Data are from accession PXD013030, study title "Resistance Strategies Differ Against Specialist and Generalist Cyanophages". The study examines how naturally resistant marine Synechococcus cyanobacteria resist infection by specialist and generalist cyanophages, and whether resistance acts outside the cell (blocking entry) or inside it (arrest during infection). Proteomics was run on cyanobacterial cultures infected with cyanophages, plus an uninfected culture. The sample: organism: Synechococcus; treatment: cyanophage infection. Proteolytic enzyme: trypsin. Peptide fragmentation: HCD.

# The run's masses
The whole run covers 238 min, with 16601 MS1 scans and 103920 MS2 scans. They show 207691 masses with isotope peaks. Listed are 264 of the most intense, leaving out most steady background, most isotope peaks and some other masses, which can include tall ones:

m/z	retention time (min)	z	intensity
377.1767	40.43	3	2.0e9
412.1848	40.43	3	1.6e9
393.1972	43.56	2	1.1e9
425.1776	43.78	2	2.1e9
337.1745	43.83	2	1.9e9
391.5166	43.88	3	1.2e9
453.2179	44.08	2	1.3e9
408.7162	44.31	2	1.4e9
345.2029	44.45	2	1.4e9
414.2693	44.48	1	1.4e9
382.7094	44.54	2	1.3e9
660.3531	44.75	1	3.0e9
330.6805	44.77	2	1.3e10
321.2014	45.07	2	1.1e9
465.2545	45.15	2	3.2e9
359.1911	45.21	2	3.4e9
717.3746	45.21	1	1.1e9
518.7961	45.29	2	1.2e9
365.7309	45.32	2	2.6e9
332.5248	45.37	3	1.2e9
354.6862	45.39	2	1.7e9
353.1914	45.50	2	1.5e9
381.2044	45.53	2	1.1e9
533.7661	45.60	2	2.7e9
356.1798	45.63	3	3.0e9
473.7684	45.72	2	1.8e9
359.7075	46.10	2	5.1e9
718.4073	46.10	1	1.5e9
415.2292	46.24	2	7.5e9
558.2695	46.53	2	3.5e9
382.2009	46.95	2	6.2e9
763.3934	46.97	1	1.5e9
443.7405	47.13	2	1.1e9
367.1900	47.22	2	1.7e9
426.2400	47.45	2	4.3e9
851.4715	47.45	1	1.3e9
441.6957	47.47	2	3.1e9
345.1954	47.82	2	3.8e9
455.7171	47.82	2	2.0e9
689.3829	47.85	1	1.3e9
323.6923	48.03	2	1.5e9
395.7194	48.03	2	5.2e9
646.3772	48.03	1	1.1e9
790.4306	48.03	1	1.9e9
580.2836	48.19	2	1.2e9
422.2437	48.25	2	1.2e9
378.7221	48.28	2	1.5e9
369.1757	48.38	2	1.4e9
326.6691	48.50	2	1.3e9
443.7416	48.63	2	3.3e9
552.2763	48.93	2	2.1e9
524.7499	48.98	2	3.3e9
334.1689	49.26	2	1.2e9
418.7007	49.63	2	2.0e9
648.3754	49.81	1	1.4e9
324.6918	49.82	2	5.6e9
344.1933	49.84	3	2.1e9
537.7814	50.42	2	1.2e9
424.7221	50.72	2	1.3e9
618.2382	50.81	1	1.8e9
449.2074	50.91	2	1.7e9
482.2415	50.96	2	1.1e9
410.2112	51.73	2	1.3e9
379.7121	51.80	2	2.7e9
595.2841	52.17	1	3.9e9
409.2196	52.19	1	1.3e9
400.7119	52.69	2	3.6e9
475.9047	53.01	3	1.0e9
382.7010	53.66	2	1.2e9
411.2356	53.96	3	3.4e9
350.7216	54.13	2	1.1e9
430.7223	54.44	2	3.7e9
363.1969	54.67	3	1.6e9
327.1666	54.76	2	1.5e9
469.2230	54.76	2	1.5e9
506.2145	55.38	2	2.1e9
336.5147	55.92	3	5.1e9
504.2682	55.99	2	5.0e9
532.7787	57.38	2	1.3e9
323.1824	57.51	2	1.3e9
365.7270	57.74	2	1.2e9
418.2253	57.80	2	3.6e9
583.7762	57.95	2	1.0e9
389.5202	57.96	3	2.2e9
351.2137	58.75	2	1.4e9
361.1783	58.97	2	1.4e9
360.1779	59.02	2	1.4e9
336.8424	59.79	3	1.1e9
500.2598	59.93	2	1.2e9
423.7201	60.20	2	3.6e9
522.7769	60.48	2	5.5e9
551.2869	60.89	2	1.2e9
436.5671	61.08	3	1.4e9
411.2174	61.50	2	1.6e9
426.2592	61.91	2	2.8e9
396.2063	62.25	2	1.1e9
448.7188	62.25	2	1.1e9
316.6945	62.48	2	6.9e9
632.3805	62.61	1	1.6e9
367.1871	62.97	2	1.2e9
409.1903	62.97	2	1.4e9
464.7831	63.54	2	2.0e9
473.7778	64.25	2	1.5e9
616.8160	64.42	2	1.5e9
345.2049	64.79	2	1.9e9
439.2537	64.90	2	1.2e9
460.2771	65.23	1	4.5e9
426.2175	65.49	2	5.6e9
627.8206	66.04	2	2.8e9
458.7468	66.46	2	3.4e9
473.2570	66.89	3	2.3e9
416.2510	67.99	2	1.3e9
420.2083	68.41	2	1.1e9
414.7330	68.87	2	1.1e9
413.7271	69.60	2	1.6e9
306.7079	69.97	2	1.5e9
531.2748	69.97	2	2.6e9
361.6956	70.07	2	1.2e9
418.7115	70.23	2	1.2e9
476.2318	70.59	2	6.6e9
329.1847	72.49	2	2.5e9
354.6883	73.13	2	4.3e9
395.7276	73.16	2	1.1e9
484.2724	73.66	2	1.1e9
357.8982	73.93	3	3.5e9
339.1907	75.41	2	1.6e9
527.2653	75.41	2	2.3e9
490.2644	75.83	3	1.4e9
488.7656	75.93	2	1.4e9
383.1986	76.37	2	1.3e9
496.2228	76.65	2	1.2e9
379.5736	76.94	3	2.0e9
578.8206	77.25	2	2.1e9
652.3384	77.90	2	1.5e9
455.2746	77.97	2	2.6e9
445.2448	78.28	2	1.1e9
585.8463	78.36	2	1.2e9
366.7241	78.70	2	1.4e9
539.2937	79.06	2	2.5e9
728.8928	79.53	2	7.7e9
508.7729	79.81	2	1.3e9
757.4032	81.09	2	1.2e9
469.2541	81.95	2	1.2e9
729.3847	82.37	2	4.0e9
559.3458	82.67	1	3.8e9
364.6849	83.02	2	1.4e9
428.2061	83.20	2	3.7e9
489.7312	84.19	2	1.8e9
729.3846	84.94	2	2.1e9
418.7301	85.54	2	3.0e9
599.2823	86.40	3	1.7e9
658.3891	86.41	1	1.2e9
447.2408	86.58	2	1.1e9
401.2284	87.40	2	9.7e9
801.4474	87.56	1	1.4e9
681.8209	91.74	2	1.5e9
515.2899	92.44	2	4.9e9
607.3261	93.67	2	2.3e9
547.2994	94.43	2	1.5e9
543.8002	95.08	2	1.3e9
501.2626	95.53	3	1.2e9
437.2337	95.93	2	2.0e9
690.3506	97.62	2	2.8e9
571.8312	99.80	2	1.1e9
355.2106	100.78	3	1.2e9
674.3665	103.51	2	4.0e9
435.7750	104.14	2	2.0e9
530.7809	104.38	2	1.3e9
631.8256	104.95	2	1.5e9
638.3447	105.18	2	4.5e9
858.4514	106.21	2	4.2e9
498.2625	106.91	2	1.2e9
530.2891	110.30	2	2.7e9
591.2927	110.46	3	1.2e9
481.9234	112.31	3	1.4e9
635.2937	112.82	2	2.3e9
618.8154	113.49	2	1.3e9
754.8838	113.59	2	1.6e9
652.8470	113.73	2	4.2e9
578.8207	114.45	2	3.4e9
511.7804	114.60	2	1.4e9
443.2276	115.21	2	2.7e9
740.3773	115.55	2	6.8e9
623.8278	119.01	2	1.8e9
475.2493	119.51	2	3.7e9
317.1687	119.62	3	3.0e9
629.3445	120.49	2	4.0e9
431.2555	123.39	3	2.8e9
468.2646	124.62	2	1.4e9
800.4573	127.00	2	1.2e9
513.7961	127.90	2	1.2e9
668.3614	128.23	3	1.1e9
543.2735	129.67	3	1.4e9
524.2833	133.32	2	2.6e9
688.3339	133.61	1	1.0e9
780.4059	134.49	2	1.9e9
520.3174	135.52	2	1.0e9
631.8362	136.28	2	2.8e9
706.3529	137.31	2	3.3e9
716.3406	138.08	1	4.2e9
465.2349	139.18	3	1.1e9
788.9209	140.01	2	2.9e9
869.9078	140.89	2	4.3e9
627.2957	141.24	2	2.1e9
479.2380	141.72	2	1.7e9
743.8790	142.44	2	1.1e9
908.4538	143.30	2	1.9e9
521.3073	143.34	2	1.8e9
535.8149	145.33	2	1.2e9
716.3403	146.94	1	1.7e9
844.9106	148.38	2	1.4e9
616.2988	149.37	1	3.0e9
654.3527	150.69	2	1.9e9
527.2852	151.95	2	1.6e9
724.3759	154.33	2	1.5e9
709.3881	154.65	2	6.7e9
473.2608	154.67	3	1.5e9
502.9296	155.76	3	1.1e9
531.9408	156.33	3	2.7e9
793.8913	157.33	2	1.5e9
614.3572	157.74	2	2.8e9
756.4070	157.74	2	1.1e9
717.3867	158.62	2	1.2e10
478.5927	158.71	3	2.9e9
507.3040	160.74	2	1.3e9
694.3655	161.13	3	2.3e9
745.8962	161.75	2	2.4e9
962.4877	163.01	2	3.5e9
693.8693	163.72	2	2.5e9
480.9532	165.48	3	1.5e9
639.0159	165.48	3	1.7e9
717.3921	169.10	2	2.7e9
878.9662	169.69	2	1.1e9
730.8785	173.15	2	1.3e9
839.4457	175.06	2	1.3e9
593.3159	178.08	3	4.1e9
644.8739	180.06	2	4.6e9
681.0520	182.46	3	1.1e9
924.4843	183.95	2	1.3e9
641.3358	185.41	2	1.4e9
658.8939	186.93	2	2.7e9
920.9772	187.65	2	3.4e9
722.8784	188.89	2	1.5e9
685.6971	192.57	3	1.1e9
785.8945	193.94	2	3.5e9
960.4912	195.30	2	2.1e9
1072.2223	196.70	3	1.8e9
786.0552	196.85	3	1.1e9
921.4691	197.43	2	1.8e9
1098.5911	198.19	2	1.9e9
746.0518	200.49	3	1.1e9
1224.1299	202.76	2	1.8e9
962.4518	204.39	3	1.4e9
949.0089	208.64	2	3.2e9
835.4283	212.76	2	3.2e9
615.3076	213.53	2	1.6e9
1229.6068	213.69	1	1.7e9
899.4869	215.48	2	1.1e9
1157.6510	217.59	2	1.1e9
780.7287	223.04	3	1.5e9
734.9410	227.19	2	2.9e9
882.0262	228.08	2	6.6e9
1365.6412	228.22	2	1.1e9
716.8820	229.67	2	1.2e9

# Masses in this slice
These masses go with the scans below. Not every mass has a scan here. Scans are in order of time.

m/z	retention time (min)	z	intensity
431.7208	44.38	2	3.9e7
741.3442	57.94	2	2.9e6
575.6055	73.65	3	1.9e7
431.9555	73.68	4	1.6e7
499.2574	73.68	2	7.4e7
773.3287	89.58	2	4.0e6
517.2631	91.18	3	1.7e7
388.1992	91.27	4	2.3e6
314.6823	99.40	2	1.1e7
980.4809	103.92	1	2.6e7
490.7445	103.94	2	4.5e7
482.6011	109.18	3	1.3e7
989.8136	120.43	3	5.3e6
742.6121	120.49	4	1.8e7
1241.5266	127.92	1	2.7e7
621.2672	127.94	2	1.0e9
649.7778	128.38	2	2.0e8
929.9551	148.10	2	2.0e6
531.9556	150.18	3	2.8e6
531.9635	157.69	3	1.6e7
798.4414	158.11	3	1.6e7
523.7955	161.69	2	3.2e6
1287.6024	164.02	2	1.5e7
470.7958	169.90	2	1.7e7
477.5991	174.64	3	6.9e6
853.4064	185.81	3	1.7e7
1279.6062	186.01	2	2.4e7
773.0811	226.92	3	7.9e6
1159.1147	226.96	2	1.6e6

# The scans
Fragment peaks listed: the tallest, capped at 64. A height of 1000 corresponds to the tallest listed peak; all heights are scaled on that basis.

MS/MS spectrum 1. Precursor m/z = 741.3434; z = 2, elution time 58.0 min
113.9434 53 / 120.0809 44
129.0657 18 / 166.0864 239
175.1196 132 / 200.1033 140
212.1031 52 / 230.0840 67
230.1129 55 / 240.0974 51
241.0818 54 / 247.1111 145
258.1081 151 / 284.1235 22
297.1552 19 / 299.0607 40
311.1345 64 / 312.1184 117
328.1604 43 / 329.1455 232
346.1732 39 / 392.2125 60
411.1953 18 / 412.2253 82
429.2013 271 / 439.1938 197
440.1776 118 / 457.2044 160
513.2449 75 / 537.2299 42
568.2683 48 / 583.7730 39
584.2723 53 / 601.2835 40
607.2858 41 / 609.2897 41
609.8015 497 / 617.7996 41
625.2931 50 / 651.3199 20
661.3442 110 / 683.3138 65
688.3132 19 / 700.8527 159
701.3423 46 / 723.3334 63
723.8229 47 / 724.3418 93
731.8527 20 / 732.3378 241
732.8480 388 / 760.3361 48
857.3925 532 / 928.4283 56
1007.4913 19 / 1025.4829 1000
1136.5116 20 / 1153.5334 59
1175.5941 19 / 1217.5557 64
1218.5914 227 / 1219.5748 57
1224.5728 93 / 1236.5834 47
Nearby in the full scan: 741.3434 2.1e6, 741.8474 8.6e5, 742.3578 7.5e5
Likeliest peptide: QEAQPAPPAEQC(+57.02)R (near certain)
Peak annotations: y1 at 175.12, y6 at 760.34, y7 at 857.39, y7^2 at 429.20, y8 at 928.43, y9 at 1025.48, y9^2 at 513.24, y10 at 1153.53, y11 at 1224.57, b2 at 258.11, b3 at 329.15, b4 at 457.20, b6 at 625.29, y10-17 at 1136.51, y10-18^2 at 568.27, b2-18 at 240.10, b2-17 at 241.08, b3-18 at 311.13, b3-17 at 312.12, b4-18 at 439.19, b4-17 at 440.18, b5-17 at 537.23, b6-18 at 607.29, a2 at 230.11, p-18^2 at 732.34, internal AQ at 200.10, internal AQP at 297.16

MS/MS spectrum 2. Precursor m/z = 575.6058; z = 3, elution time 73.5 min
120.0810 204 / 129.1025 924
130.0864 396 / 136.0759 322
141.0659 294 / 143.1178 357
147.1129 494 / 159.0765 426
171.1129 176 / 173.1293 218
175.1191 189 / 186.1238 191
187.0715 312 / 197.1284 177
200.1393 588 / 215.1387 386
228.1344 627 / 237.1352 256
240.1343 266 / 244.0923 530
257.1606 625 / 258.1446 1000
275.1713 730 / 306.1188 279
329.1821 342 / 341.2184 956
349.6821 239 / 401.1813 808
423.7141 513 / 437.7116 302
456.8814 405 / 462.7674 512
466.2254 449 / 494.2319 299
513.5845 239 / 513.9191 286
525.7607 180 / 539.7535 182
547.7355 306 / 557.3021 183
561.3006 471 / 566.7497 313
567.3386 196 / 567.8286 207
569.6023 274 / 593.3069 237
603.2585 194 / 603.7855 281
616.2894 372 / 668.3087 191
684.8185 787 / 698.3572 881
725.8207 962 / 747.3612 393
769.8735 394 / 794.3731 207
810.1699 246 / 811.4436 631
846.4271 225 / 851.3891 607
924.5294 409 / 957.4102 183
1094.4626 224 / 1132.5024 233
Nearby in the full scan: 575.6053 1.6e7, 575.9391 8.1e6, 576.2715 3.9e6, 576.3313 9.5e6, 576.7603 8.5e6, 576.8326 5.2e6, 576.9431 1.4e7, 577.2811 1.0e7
Likeliest peptide: GEGIHVSGHGFQEDQK (near certain)
Peak annotations: y1 at 147.11, y2 at 275.17, y6 at 794.37, y7 at 851.39, y10 at 1132.50, y10^2 at 566.75, y11^2 at 616.29, y12^2 at 684.82, y14^2 at 769.87, y14^3 at 513.58, b2 at 187.07, b3 at 244.09, b5 at 494.23, b6 at 593.31, b9^2 at 437.71, b10^2 at 466.23, b11^2 at 539.75, b12^2 at 603.79, b13^2 at 668.31, b14^2 at 725.82, y1-18 at 129.10, y1-17 at 130.09, y2-18 at 257.16, y2-17 at 258.14, a2 at 159.08, p-18^3 at 569.60, internal GI-28 at 143.12, internal GI at 171.11, internal HV at 237.14, immonium F at 120.08, y14^3+i at 513.92

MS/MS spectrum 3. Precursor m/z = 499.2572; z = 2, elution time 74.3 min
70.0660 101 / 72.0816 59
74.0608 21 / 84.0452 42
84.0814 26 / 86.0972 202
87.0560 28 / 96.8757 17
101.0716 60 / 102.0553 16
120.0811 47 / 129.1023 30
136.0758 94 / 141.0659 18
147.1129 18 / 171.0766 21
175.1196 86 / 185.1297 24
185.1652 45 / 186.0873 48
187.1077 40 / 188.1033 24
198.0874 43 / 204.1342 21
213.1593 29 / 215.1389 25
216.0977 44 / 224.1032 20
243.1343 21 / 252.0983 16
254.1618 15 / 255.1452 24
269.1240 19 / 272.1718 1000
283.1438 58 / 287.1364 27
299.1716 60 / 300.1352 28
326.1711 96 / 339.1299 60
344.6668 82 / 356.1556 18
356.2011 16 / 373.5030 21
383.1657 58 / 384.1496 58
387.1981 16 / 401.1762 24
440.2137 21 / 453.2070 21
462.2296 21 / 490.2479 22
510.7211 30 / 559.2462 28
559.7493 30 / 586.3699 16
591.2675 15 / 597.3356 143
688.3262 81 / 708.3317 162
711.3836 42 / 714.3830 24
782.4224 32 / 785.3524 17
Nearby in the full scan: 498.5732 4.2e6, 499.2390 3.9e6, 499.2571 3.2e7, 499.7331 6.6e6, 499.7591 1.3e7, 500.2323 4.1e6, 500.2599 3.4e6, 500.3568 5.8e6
Likeliest peptide: QSANPLDPR (near certain)
Peak annotations: y1 at 175.12, y2 at 272.17, y3 at 387.20, y5 at 597.34, y5^2 at 299.17, y6 at 711.38, y7 at 782.42, b2 at 216.10, b3 at 287.14, b4 at 401.18, y2-18 at 254.16, y2-17 at 255.15, b2-18 at 198.09, b3-18 at 269.12, b4-18 at 383.17, b4-17 at 384.15, b7-18 at 708.33, a1 at 101.07, a2 at 188.10, p-18^2 at 490.25, internal AN at 186.09, internal PLD at 326.17, internal NPLD at 440.21, immonium P at 70.07, immonium Q-17 at 84.05, immonium L/I at 86.10, immonium N at 87.06

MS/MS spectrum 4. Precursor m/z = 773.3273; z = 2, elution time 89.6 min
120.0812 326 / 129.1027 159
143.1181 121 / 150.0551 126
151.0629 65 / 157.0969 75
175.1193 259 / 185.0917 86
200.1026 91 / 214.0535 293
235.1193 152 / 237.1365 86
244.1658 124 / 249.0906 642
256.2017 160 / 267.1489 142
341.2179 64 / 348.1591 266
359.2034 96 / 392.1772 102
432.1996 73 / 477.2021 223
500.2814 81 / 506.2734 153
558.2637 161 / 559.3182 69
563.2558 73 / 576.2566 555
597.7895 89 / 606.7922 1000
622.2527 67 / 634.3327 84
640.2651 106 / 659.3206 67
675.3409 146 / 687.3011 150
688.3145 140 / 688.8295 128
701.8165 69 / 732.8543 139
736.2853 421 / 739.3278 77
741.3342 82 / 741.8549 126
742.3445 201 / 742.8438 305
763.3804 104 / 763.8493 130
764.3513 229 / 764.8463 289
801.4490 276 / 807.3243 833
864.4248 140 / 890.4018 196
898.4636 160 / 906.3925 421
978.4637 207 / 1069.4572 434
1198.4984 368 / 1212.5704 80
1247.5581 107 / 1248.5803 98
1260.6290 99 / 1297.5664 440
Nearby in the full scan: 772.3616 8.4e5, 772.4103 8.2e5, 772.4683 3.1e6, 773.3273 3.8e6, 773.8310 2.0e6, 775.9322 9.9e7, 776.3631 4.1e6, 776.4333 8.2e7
Likeliest peptide: TM(+15.99)VEYVAC(+57.02)PSC(+57.02)GR (near certain)
Peak annotations: y1 at 175.12, y5 at 576.26, y6 at 736.29, y7 at 807.32, y8 at 906.39, y9 at 1069.46, y10 at 1198.50, y11 at 1297.57, b2 at 249.09, b3 at 348.16, b4 at 477.20, b5 at 640.27, b6 at 739.33, b2-64 at 185.09, b5-18 at 622.25, p-64^2 at 741.33

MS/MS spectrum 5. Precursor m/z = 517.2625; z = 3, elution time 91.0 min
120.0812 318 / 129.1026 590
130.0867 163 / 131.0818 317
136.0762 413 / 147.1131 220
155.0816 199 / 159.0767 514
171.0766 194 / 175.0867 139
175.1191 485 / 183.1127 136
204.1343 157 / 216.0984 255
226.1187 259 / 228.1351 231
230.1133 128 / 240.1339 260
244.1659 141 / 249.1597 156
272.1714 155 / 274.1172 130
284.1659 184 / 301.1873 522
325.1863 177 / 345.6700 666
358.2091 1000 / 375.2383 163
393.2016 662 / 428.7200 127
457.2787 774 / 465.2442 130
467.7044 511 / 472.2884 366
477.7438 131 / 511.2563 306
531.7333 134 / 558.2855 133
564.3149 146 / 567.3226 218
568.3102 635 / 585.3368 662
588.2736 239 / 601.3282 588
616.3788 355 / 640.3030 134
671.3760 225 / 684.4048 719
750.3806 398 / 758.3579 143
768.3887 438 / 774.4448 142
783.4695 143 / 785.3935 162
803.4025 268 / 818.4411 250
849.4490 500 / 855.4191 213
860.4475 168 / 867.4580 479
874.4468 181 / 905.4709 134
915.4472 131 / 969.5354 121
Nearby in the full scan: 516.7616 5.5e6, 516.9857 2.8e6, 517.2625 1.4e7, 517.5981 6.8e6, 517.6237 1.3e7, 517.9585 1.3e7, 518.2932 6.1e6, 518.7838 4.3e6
Likeliest peptide: RDRFDEDGALISR (very likely)
Peak annotations: y1 at 175.12, y3 at 375.24, y6 at 616.38, y8 at 860.45, b5^2 at 345.67, b7^2 at 467.70, b9^2 at 531.73, b10^2 at 588.27, y3-17 at 358.21, p-18^3 at 511.26, immonium F at 120.08
Looks chimeric with: EKPQVGEVVQVGPGK (3+), giving y1 at 147.11, y2 at 204.13, y3 at 301.19, y5 at 457.28, y6 at 585.34, y7 at 684.40, b7 at 768.39, y8 at 783.47, b8 at 867.46, y10 at 969.54

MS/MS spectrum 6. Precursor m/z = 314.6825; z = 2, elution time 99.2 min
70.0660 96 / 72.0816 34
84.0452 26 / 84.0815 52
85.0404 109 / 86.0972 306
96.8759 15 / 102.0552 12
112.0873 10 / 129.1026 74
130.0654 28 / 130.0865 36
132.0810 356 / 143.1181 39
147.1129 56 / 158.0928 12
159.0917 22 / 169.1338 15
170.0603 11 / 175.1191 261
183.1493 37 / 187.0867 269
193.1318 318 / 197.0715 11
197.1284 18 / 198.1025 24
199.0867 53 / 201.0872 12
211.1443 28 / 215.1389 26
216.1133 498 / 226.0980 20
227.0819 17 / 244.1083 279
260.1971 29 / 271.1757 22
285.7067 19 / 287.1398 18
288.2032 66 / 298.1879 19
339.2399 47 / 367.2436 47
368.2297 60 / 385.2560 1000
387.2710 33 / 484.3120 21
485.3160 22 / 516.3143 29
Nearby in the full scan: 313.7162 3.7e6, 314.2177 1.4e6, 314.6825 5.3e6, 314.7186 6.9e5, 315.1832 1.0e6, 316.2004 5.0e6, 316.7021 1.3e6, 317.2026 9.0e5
Likeliest peptide: unknown

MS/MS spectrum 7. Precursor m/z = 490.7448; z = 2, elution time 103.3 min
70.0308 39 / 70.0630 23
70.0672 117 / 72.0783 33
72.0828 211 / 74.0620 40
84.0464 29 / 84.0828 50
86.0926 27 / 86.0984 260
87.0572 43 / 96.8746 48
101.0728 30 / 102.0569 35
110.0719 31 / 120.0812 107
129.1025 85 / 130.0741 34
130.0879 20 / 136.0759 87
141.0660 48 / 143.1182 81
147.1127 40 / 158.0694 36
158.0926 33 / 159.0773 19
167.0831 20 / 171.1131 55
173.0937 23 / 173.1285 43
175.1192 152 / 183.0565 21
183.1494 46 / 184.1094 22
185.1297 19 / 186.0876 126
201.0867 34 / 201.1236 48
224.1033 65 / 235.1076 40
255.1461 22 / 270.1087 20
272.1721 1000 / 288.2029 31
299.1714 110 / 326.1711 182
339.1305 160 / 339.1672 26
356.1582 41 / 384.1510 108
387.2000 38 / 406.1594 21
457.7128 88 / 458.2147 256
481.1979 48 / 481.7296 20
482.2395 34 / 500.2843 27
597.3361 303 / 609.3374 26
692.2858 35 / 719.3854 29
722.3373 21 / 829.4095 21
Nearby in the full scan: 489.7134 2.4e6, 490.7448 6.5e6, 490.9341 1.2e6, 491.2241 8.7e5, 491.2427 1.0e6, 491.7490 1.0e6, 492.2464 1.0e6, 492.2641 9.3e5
Against scan 3, the neutral mass is about 17.02 Da lighter. The peaks in common include scan 3's y1, y2, y3, y5 and y5^2. Shifted by that mass: that scan's b3 to 270.11, b4 to 384.15.
Likeliest peptide: (-17.03)-QSANPLDPR (near certain)
Peak annotations: y1 at 175.12, y2 at 272.17, y3 at 387.20, y4 at 500.28, y5 at 597.34, y5^2 at 299.17, b3 at 270.11, b4 at 384.15, y1-17 at 158.09, y2-17 at 255.15, b7-17 at 692.29, a4 at 356.16, internal SA-18 at 141.07, internal SA at 159.08, internal AN at 186.09, internal PLD at 326.17, immonium P at 70.07, immonium L/I at 86.10

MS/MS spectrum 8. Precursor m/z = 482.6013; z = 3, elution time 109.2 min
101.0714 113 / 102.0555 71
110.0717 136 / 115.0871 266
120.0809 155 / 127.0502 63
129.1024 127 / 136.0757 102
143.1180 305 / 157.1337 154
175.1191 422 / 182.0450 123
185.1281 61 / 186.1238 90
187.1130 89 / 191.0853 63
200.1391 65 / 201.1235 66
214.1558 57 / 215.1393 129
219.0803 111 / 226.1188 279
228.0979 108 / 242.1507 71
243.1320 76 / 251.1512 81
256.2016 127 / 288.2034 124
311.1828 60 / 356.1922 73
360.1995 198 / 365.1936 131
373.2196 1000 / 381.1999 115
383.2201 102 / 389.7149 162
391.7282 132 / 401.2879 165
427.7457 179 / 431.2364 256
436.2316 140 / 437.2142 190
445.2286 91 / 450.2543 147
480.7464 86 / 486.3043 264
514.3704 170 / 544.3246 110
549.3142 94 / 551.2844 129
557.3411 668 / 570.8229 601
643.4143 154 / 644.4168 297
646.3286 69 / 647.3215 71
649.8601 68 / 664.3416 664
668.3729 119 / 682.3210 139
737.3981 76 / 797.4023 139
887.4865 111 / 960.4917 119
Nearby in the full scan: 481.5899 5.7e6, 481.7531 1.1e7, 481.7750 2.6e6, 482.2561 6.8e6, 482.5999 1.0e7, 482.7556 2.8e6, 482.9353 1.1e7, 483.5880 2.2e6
Likeliest peptide: NIHALDPQAIPTR (near certain)
Peak annotations: y1 at 175.12, y3 at 373.22, y3^2 at 187.11, y4 at 486.30, y5 at 557.34, y7^2 at 391.73, b3 at 365.19, b4 at 436.23, b5 at 549.31, b6 at 664.34, b7^2 at 381.20, b8^2 at 445.23, b9 at 960.49, b9^2 at 480.75, y3-17 at 356.19, y6-17 at 668.37, y7-17^2 at 383.22, b6-18 at 646.33, b6-17 at 647.32, a2 at 200.14, internal AL-28 at 157.13, internal AL at 185.13, internal PQ at 226.12, internal IH at 251.15, internal HALD at 437.21, immonium Q at 101.07, immonium H at 110.07

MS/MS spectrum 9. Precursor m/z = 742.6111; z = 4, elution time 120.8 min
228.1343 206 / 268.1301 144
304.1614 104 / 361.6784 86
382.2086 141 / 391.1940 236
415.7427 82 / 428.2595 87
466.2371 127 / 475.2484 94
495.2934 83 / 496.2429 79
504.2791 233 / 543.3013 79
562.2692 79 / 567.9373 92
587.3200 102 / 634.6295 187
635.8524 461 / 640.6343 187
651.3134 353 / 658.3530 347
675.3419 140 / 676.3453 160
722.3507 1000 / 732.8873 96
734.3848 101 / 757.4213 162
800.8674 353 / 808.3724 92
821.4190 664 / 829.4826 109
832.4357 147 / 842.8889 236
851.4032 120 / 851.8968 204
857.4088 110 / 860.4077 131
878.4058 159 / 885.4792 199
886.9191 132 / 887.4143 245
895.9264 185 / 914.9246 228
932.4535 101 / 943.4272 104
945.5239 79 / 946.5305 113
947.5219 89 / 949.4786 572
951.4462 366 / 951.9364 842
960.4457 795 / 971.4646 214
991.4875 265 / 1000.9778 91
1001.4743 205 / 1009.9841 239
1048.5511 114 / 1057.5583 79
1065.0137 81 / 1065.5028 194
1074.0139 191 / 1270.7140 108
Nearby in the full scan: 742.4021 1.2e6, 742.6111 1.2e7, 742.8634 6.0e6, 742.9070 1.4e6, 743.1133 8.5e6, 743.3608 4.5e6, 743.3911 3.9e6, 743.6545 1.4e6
Likeliest peptide: QQLINTHQTHGTDTGSAEVQVAM(+15.99)LSER (very likely)
Peak annotations: y2 at 304.16, y3 at 391.19, y4 at 504.28, y5 at 651.31, y6 at 722.35, y6^2 at 361.68, y7 at 821.42, y8 at 949.48, y9 at 1048.55, b16^2 at 860.41, b17^2 at 895.93, b18^2 at 960.45, b18^3 at 640.63, b19^2 at 1009.98, b20^2 at 1074.01, y5-64 at 587.32, y6-64 at 658.35, y7-64 at 757.42, y8-64 at 885.48, y8-17 at 932.45, y8-18^2 at 466.24, b15-17^2 at 808.37, b16-18^2 at 851.40, b16-17^2 at 851.90, b17-18^2 at 886.92, b17-17^2 at 887.41, b18-18^2 at 951.45, b18-17^2 at 951.94, b19-18^2 at 1000.98, b19-17^2 at 1001.47, b20-18^2 at 1065.01, b20-17^2 at 1065.50, internal IN at 228.13

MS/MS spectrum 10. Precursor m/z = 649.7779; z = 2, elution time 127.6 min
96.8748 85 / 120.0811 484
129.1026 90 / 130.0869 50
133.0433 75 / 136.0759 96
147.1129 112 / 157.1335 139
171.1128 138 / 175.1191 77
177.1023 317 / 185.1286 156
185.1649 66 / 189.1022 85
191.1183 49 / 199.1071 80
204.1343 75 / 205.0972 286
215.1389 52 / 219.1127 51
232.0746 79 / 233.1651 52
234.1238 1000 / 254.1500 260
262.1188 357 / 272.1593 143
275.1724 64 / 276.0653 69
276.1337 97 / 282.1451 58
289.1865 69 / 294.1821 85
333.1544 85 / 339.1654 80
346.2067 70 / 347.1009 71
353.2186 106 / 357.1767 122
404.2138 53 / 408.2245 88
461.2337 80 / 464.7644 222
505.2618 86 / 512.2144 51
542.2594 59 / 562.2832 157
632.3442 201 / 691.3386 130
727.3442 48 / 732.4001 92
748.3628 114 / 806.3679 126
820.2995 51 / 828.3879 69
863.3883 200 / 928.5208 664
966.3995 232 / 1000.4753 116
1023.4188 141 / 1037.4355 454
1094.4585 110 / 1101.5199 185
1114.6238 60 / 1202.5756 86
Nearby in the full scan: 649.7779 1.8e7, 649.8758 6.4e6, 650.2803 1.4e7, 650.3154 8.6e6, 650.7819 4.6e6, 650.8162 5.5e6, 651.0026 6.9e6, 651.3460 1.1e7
Likeliest peptide: (+57.02)-GFAC(+57.02)DWTDAAK (toss-up); or GFAC(+57.02)DWTD(+57.02)AAK (long shot); or GFAC(+57.02)D(+57.02)WTDAAK (long shot)
Peak annotations for the first candidate: y1 at 147.11, y3 at 289.19, y4 at 404.21, y5 at 505.26, y6 at 691.34, y7 at 806.37, y8 at 966.40, y9 at 1037.44, b2 at 262.12, b3 at 333.15, y1-18 at 129.10, y1-17 at 130.09, y3-17 at 272.16, a2 at 234.12, internal AC(+57.02)D at 347.10, immonium F at 120.08, immonium C(cam) at 133.04

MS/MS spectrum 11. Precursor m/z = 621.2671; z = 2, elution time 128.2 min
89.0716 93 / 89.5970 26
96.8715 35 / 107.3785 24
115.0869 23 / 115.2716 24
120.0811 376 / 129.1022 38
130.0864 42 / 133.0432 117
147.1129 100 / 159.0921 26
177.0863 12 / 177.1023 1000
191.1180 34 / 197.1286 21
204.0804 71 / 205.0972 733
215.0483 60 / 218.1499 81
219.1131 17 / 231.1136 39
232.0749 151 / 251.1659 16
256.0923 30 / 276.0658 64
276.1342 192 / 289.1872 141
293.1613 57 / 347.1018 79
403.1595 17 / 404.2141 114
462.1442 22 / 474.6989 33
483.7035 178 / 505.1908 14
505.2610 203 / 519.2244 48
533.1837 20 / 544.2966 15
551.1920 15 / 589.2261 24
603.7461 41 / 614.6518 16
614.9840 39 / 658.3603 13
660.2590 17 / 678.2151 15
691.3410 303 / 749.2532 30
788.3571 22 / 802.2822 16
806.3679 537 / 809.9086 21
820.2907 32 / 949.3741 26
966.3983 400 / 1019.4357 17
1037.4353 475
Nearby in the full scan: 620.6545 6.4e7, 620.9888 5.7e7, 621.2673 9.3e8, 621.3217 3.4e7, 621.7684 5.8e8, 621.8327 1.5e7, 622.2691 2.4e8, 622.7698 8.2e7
Likeliest peptide: GFAC(+57.02)DWTDAAK (near certain)
Peak annotations: y1 at 147.11, y2 at 218.15, y3 at 289.19, y4 at 404.21, y5 at 505.26, y6 at 691.34, y7 at 806.37, y8 at 966.40, y8^2 at 483.70, y9 at 1037.44, y9^2 at 519.22, b2 at 205.10, b3 at 276.13, b5 at 551.19, y1-18 at 129.10, y1-17 at 130.09, y7-18 at 788.36, y8-17 at 949.37, y8-18^2 at 474.70, b5-18 at 533.18, a2 at 177.10, internal FA-28 at 191.12, internal AC(+57.02)-28 at 204.08, internal FA at 219.11, internal AC(+57.02) at 232.07, internal C(+57.02)D at 276.07, internal AC(+57.02)D at 347.10, internal DWT at 403.16, internal C(+57.02)DW at 462.14, immonium F at 120.08, immonium C(cam) at 133.04, immonium W at 159.09

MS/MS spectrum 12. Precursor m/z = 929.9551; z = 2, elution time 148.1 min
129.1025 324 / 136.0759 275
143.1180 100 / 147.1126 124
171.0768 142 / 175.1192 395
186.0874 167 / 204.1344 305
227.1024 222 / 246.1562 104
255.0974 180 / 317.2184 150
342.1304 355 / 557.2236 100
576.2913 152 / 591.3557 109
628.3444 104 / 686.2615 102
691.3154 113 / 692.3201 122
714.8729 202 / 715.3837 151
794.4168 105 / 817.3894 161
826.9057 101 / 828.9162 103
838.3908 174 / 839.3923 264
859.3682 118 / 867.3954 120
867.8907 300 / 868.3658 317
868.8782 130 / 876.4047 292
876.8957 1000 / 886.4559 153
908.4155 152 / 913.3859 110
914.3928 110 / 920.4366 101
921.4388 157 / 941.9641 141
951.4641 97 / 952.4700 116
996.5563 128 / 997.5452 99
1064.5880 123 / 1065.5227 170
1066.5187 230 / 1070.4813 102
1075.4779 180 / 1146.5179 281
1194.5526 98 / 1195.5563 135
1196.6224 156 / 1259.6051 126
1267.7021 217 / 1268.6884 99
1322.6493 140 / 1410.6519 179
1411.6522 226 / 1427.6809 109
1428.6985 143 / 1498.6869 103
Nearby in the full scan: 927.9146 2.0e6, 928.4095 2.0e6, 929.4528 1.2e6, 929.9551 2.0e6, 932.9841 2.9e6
Likeliest peptide: LSAQAQIAGGGDAEEVWR via the M+1 peak (long shot); or LSAQ(+0.98)AQIAGGGDAEEVWR (long shot); or LSAQAQ(+0.98)IAGGGDAEEVWR (long shot)
Peak annotations for the first candidate: y1 at 175.12, y10 at 1075.48, y11 at 1146.52, y12 at 1259.61, p-18^2 at 920.44

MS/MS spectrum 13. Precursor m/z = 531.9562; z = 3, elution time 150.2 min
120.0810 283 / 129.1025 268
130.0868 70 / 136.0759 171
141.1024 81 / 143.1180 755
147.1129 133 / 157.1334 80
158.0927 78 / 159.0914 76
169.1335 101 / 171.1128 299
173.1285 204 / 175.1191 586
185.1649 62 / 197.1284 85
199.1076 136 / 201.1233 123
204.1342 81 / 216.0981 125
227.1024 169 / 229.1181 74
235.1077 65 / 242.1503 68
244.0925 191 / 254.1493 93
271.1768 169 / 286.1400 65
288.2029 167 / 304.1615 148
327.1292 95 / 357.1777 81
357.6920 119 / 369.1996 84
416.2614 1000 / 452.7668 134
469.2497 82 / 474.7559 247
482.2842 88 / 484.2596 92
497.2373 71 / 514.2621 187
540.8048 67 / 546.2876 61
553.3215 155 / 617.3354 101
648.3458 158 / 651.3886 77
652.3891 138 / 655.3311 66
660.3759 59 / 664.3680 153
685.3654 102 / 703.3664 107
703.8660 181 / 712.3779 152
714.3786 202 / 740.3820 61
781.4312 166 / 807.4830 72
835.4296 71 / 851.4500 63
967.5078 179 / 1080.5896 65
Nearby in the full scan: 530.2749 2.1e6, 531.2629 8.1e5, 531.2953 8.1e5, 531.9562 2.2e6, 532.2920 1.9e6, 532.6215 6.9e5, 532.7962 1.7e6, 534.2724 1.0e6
Likeliest peptide: AVQSQLWEVAIH(+57.02)R (very likely)
Peak annotations: y1 at 175.12, y2 at 369.20, y3 at 482.28, y4 at 553.32, y5 at 652.39, y6 at 781.43, y7 at 967.51, y7^2 at 484.26, y8 at 1080.59, y8^2 at 540.80, y10^2 at 648.35, y11^2 at 712.38, b2 at 171.11, b5 at 514.26, y1-17 at 158.09, y11-18^2 at 703.37, y11-17^2 at 703.87, b5-17 at 497.24, a2 at 143.12, a3 at 271.18, immonium W at 159.09

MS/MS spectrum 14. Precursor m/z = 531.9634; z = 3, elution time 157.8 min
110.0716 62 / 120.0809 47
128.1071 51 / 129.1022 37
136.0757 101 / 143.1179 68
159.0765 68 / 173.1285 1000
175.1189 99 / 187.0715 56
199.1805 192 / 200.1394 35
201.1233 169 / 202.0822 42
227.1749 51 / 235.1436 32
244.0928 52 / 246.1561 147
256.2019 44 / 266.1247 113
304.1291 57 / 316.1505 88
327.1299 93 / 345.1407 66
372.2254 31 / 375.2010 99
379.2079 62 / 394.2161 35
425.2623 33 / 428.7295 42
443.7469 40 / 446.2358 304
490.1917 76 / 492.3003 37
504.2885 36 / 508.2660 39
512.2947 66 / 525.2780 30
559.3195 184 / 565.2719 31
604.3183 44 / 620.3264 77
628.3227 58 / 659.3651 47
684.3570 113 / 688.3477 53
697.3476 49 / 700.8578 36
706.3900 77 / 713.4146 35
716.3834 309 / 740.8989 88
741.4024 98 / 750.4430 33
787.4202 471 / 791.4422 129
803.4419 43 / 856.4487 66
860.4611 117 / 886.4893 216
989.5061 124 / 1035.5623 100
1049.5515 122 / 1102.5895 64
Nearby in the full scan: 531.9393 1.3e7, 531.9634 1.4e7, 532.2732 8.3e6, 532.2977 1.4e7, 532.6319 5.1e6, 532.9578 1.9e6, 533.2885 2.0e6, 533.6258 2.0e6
Likeliest peptide: LLGAHLEGPFLAEAR (near certain)
Peak annotations: y1 at 175.12, y2 at 246.16, y3 at 375.20, y4 at 446.24, y5 at 559.32, y6 at 706.39, y7 at 803.44, y8 at 860.46, y9 at 989.51, y10 at 1102.59, y11^2 at 620.33, y13^2 at 684.36, y14^2 at 740.90, b2 at 227.17, b8 at 791.44, b10 at 1035.56, a2 at 199.18, a3 at 256.20, internal GAH at 266.12, internal LGAH at 379.21, immonium H at 110.07, immonium F at 120.08, y14^2+i at 741.40

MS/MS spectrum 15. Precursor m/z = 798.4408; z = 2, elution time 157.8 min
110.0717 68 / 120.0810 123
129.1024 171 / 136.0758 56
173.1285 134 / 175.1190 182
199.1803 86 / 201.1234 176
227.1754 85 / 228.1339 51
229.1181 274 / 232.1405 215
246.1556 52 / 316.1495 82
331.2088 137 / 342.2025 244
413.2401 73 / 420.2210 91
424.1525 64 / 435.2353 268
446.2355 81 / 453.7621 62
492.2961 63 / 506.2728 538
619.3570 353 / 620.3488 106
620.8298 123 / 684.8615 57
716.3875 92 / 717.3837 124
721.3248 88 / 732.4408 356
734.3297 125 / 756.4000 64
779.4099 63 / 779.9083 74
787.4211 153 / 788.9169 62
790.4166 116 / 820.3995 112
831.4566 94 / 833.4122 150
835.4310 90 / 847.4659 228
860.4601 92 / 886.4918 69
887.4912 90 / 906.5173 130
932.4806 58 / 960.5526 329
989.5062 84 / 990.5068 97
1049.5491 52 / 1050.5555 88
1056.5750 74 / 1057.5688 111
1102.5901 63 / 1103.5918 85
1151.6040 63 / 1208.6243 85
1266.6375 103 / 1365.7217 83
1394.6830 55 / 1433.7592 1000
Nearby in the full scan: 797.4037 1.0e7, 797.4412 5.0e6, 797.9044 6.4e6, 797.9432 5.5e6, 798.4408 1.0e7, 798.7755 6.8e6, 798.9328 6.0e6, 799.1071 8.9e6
Likeliest peptide: LLGAHLEGPFLAEAR via the M+2 peak (very likely)
Peak annotations: y1 at 175.12, y2 at 246.16, y4 at 446.24, y8 at 860.46, y9 at 989.51, y10 at 1102.59, b2 at 227.18, b5 at 492.30, a2 at 199.18, immonium H at 110.07, immonium F at 120.08, y9+i at 990.51, y10+i at 1103.59

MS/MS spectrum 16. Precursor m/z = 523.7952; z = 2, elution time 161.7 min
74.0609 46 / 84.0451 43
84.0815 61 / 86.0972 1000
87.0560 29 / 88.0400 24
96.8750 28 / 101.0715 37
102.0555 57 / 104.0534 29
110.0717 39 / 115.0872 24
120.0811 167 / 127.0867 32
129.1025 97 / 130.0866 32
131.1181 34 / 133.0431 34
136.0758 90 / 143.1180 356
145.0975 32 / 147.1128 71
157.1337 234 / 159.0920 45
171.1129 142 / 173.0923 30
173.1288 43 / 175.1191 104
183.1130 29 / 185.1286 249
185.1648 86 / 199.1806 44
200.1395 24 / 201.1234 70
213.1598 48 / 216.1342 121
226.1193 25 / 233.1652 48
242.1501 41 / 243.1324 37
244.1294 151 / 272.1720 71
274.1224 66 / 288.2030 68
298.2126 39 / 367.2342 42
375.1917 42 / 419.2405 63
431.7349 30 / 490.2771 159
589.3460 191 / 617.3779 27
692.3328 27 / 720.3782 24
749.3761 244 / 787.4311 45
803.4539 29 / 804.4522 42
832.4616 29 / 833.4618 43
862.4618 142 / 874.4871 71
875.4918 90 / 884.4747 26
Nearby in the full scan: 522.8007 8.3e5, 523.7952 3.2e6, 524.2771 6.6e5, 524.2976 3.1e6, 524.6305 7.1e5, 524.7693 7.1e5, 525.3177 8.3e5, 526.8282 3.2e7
Likeliest peptide: ALLC(+57.02)VAFPR (near certain)
Peak annotations: y1 at 175.12, y2 at 272.17, y3 at 419.24, y4 at 490.28, y5 at 589.35, y6 at 749.38, y6^2 at 375.19, y7 at 862.46, y7^2 at 431.73, b2 at 185.13, b3 at 298.21, a2 at 157.13, internal VA-28 at 143.12, internal VA at 171.11, internal LC(+57.02) at 274.12, immonium L/I at 86.10, immonium F at 120.08, immonium C(cam) at 133.04

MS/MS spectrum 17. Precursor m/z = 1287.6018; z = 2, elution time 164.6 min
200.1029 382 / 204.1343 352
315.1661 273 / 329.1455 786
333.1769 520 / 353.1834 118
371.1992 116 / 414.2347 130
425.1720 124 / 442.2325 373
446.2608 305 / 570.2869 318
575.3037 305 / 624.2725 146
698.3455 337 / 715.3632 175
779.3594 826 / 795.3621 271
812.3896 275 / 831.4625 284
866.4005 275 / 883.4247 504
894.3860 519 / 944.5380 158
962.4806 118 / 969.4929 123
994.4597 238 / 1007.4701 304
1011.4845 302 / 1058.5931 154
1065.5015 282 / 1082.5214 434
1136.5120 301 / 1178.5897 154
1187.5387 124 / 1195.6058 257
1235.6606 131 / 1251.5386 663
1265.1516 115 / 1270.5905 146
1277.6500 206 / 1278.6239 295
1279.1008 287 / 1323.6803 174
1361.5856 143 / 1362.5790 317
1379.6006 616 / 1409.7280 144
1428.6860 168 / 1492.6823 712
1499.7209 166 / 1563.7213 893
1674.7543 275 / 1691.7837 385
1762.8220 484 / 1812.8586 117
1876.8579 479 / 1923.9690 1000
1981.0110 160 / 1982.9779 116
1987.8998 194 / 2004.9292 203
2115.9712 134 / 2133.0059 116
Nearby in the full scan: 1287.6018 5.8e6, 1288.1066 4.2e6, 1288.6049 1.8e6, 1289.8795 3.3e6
Likeliest peptide: AQEIQQNAQALQDELDGM(+15.99)EIEGK (near certain)
Peak annotations: y2 at 204.13, y3 at 333.18, y4 at 446.26, y5 at 575.30, y7 at 779.36, y8 at 894.39, y9 at 1007.47, y10 at 1136.51, y11 at 1251.54, y12 at 1379.60, y13 at 1492.68, y14 at 1563.72, y15 at 1691.78, y16 at 1762.82, y17 at 1876.86, y18 at 2004.93, b2 at 200.10, b3 at 329.15, b4 at 442.23, b5 at 570.29, b6 at 698.35, b7 at 812.39, b8 at 883.42, b9 at 1011.48, b10 at 1082.52, b11 at 1195.61, y3-18 at 315.17, y7-64 at 715.36, y11-64 at 1187.54, y12-18 at 1361.59, y12-17 at 1362.58, y13-64 at 1428.69, y14-64 at 1499.72, y15-17 at 1674.75, y17-64 at 1812.86, y18-17 at 1987.90, b7-17 at 795.36, b8-17 at 866.40, b9-17 at 994.46, b10-17 at 1065.50, b11-17 at 1178.59, a4 at 414.23, p-17^2 at 1279.10

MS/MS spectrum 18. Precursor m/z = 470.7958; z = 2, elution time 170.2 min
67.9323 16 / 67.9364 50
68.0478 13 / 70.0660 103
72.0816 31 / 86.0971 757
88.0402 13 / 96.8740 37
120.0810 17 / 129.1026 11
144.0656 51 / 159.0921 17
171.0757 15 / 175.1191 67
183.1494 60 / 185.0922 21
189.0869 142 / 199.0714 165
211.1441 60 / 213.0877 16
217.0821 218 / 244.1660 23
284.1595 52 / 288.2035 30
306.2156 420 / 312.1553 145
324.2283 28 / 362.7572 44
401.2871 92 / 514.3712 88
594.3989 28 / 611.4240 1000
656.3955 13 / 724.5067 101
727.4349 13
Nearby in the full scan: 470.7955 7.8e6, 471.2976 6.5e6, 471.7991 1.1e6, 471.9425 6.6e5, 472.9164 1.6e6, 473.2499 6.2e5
Likeliest peptide: DTLPLLLR (near certain)
Peak annotations: y1 at 175.12, y2 at 288.20, y3 at 401.29, y4 at 514.37, y5 at 611.42, y5^2 at 306.22, y6 at 724.51, y6^2 at 362.76, b2 at 217.08, y5-17 at 594.40, b2-18 at 199.07, b3-18 at 312.16, a1 at 88.04, a2 at 189.09, internal LP-28 at 183.15, internal LP at 211.14, internal LPL at 324.23, immonium P at 70.07, immonium L/I at 86.10

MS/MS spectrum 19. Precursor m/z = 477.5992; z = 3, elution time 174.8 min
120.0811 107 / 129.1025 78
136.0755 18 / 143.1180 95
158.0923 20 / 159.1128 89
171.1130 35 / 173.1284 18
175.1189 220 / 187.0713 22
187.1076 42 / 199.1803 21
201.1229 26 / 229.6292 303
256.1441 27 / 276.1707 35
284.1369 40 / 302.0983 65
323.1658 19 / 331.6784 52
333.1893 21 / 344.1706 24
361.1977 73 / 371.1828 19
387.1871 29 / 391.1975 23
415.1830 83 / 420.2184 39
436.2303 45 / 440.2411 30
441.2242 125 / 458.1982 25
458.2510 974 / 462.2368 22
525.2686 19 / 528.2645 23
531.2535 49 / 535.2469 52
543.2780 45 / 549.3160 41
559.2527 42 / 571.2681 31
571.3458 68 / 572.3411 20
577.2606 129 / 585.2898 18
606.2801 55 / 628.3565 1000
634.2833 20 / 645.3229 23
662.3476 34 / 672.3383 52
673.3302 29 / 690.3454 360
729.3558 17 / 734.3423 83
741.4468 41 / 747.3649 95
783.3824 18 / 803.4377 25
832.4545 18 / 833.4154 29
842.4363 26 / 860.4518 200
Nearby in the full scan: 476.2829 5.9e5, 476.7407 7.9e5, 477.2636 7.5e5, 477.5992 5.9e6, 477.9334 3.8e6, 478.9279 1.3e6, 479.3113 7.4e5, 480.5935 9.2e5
Likeliest peptide: FKDADLIGIPWR (near certain)
Peak annotations: y1 at 175.12, y2 at 361.20, y3 at 458.25, y3^2 at 229.63, y5 at 628.36, y6 at 741.45, b2 at 276.17, b3 at 391.20, b4 at 462.24, b5 at 577.26, b6 at 690.35, b7 at 803.44, b8 at 860.45, y1-17 at 158.09, y2-17 at 344.17, y3-18 at 440.24, y3-17 at 441.22, b5-18 at 559.25, b6-18 at 672.34, b8-18 at 842.44, a6 at 662.35, a8 at 832.45, internal IG-28 at 143.12, internal IG at 171.11, internal DA at 187.07, internal PW-28 at 256.14, internal PW at 284.14, internal DAD at 302.10, internal DADL at 415.18, immonium F at 120.08

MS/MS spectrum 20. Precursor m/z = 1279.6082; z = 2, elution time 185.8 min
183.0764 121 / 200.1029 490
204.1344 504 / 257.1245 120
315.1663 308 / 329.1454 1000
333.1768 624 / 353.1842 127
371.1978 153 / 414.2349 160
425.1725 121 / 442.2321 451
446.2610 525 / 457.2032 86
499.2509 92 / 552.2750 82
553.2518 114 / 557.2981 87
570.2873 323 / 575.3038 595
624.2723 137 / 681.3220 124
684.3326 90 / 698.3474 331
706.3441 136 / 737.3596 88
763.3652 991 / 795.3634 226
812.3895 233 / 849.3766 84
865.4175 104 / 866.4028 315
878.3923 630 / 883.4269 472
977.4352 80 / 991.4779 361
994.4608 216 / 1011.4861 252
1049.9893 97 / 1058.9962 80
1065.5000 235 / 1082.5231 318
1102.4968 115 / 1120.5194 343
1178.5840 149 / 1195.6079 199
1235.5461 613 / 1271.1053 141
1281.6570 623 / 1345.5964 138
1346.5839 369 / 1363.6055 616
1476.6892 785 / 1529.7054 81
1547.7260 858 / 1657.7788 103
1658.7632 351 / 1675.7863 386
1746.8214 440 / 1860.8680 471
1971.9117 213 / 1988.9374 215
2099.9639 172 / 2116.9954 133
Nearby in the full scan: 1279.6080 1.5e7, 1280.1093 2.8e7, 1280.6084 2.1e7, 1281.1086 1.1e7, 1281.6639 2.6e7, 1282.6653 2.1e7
Relative to scan 17, the neutral mass is about 15.99 Da lighter. Shared peaks include scan 17's b8, b9, b10, b11, y2, y3, y4 and y5. Moved by the same mass: scan 17's y7 to 763.37, y8 to 878.39, y9 to 991.48, y10 to 1120.52, y11 to 1235.55.
Likeliest peptide: AQEIQQNAQALQDELDGMEIEGK (near certain)
Peak annotations: y2 at 204.13, y3 at 333.18, y4 at 446.26, y5 at 575.30, y6 at 706.34, y7 at 763.37, y8 at 878.39, y9 at 991.48, y10 at 1120.52, y11 at 1235.55, y12 at 1363.61, y13 at 1476.69, y14 at 1547.73, y15 at 1675.79, y16 at 1746.82, y17 at 1860.87, y18 at 1988.94, y19 at 2117.00, y19^2 at 1059.00, b2 at 200.10, b3 at 329.15, b4 at 442.23, b5 at 570.29, b6 at 698.35, b7 at 812.39, b8 at 883.43, b9 at 1011.49, b10 at 1082.52, b11 at 1195.61, y3-18 at 315.17, y5-18 at 557.30, y12-18 at 1345.60, y12-17 at 1346.58, y14-18 at 1529.71, y15-18 at 1657.78, y15-17 at 1658.76, y18-17 at 1971.91, y19-17 at 2099.96, y19-18^2 at 1049.99, b2-17 at 183.08, b5-18 at 552.28, b6-17 at 681.32, b7-17 at 795.36, b8-18 at 865.42, b8-17 at 866.40, b9-17 at 994.46, b10-17 at 1065.50, b11-17 at 1178.58, a4 at 414.23, internal QQ at 257.12, internal QEIQ at 499.25

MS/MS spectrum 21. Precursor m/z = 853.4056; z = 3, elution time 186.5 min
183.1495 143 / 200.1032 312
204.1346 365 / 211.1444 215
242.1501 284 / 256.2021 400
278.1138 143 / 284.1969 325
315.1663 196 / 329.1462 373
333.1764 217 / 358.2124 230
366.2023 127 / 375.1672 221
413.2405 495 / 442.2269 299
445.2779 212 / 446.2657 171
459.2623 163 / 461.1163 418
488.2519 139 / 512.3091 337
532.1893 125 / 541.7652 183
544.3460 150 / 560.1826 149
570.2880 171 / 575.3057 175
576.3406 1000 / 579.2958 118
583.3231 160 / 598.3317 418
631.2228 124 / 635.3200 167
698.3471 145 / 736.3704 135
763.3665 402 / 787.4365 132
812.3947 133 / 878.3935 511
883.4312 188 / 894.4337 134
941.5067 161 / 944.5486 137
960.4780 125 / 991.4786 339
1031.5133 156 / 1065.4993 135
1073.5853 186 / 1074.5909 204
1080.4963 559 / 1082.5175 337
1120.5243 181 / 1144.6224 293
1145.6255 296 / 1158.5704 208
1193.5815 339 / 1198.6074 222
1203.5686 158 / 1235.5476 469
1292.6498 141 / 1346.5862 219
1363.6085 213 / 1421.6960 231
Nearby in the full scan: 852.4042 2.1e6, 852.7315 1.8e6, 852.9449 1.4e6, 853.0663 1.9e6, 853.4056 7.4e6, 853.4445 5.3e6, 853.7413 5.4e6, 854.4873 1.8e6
Same neutral mass as scan 20, in a different charge state. The peaks in common include scan 20's y4, y5, y7, y8, y9, y10, y11 and y12.
Likeliest peptide: AQEIQQNAQALQDELDGMEIEGK (near certain)
Peak annotations: y2 at 204.13, y3 at 333.18, y4 at 446.27, y5 at 575.31, y7 at 763.37, y8 at 878.39, y9 at 991.48, y10 at 1120.52, y11 at 1235.55, y12 at 1363.61, b2 at 200.10, b3 at 329.15, b4 at 442.23, b5 at 570.29, b6 at 698.35, b7 at 812.39, b8 at 883.43, b10 at 1082.52, y3-18 at 315.17, y12-17 at 1346.59, b10-17 at 1065.50

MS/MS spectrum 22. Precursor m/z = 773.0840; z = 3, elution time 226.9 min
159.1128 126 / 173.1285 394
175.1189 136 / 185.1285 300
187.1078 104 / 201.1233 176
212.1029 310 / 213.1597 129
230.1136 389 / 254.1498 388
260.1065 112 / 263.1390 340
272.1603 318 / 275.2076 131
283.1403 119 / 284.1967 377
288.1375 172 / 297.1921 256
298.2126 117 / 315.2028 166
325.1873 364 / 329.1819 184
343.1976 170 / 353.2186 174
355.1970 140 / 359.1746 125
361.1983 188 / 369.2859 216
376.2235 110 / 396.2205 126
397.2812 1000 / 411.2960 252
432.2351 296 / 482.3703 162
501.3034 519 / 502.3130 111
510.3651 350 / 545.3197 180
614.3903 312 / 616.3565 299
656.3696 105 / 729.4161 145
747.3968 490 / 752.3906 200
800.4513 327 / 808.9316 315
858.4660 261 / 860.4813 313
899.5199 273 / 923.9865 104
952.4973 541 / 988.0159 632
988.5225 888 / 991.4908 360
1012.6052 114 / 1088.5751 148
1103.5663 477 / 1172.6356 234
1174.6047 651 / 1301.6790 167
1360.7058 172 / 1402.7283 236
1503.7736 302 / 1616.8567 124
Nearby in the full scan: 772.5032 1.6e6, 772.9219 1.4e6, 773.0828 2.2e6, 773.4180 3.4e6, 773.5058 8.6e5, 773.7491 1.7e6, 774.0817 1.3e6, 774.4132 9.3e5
Likeliest peptide: AASIAGMVLTTEC(+57.02)IVADLPEKK (very likely)
Peak annotations: y2 at 275.21, y4 at 501.30, y5 at 614.39, y6 at 729.42, y7 at 800.45, y8 at 899.52, y9 at 1012.61, y10 at 1172.64, y11 at 1301.68, y12 at 1402.73, y13 at 1503.77, y13^2 at 752.39, y14 at 1616.86, y14^2 at 808.93, y15^2 at 858.47, y16^2 at 923.99, y17^2 at 952.50, y18^2 at 988.02, b3 at 230.11, b4 at 343.20, b3-18 at 212.10, b4-18 at 325.19, b5-18 at 396.22, a4 at 315.20, internal ASI-18 at 254.15, internal AGM at 260.11, internal ASI at 272.16, internal IVA at 284.20, internal GMV at 288.14, internal SIAG at 329.18, internal PEK at 355.20, internal AGMV at 359.17, y18^2+i at 988.52

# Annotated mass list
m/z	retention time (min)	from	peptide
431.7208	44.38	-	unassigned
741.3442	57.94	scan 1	QEAQPAPPAEQC(+57.02)R
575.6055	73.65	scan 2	GEGIHVSGHGFQEDQK
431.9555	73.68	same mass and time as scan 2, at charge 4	GEGIHVSGHGFQEDQK
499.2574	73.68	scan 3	QSANPLDPR
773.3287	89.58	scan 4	TM(+15.99)VEYVAC(+57.02)PSC(+57.02)GR
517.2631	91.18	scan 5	RDRFDEDGALISR
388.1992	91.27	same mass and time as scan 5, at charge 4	RDRFDEDGALISR
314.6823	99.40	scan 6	unassigned
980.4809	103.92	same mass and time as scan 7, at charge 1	(-17.03)-QSANPLDPR
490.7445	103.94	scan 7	(-17.03)-QSANPLDPR
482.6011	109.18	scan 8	NIHALDPQAIPTR
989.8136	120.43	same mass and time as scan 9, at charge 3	QQLINTHQTHGTDTGSAEVQVAM(+15.99)LSER
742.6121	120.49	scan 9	QQLINTHQTHGTDTGSAEVQVAM(+15.99)LSER
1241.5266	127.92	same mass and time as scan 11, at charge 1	GFAC(+57.02)DWTDAAK
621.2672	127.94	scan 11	GFAC(+57.02)DWTDAAK
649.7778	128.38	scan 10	(+57.02)-GFAC(+57.02)DWTDAAK (only a guess)
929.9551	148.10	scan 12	LSAQAQIAGGGDAEEVWR via the M+1 peak (only a guess)
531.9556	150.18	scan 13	AVQSQLWEVAIH(+57.02)R
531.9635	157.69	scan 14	LLGAHLEGPFLAEAR
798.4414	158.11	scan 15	LLGAHLEGPFLAEAR via the M+2 peak
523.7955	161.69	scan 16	ALLC(+57.02)VAFPR
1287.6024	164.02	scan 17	AQEIQQNAQALQDELDGM(+15.99)EIEGK
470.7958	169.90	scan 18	DTLPLLLR
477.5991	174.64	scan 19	FKDADLIGIPWR
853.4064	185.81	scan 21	AQEIQQNAQALQDELDGMEIEGK
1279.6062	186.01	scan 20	AQEIQQNAQALQDELDGMEIEGK
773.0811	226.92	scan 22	AASIAGMVLTTEC(+57.02)IVADLPEKK
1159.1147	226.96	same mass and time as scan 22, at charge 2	AASIAGMVLTTEC(+57.02)IVADLPEKK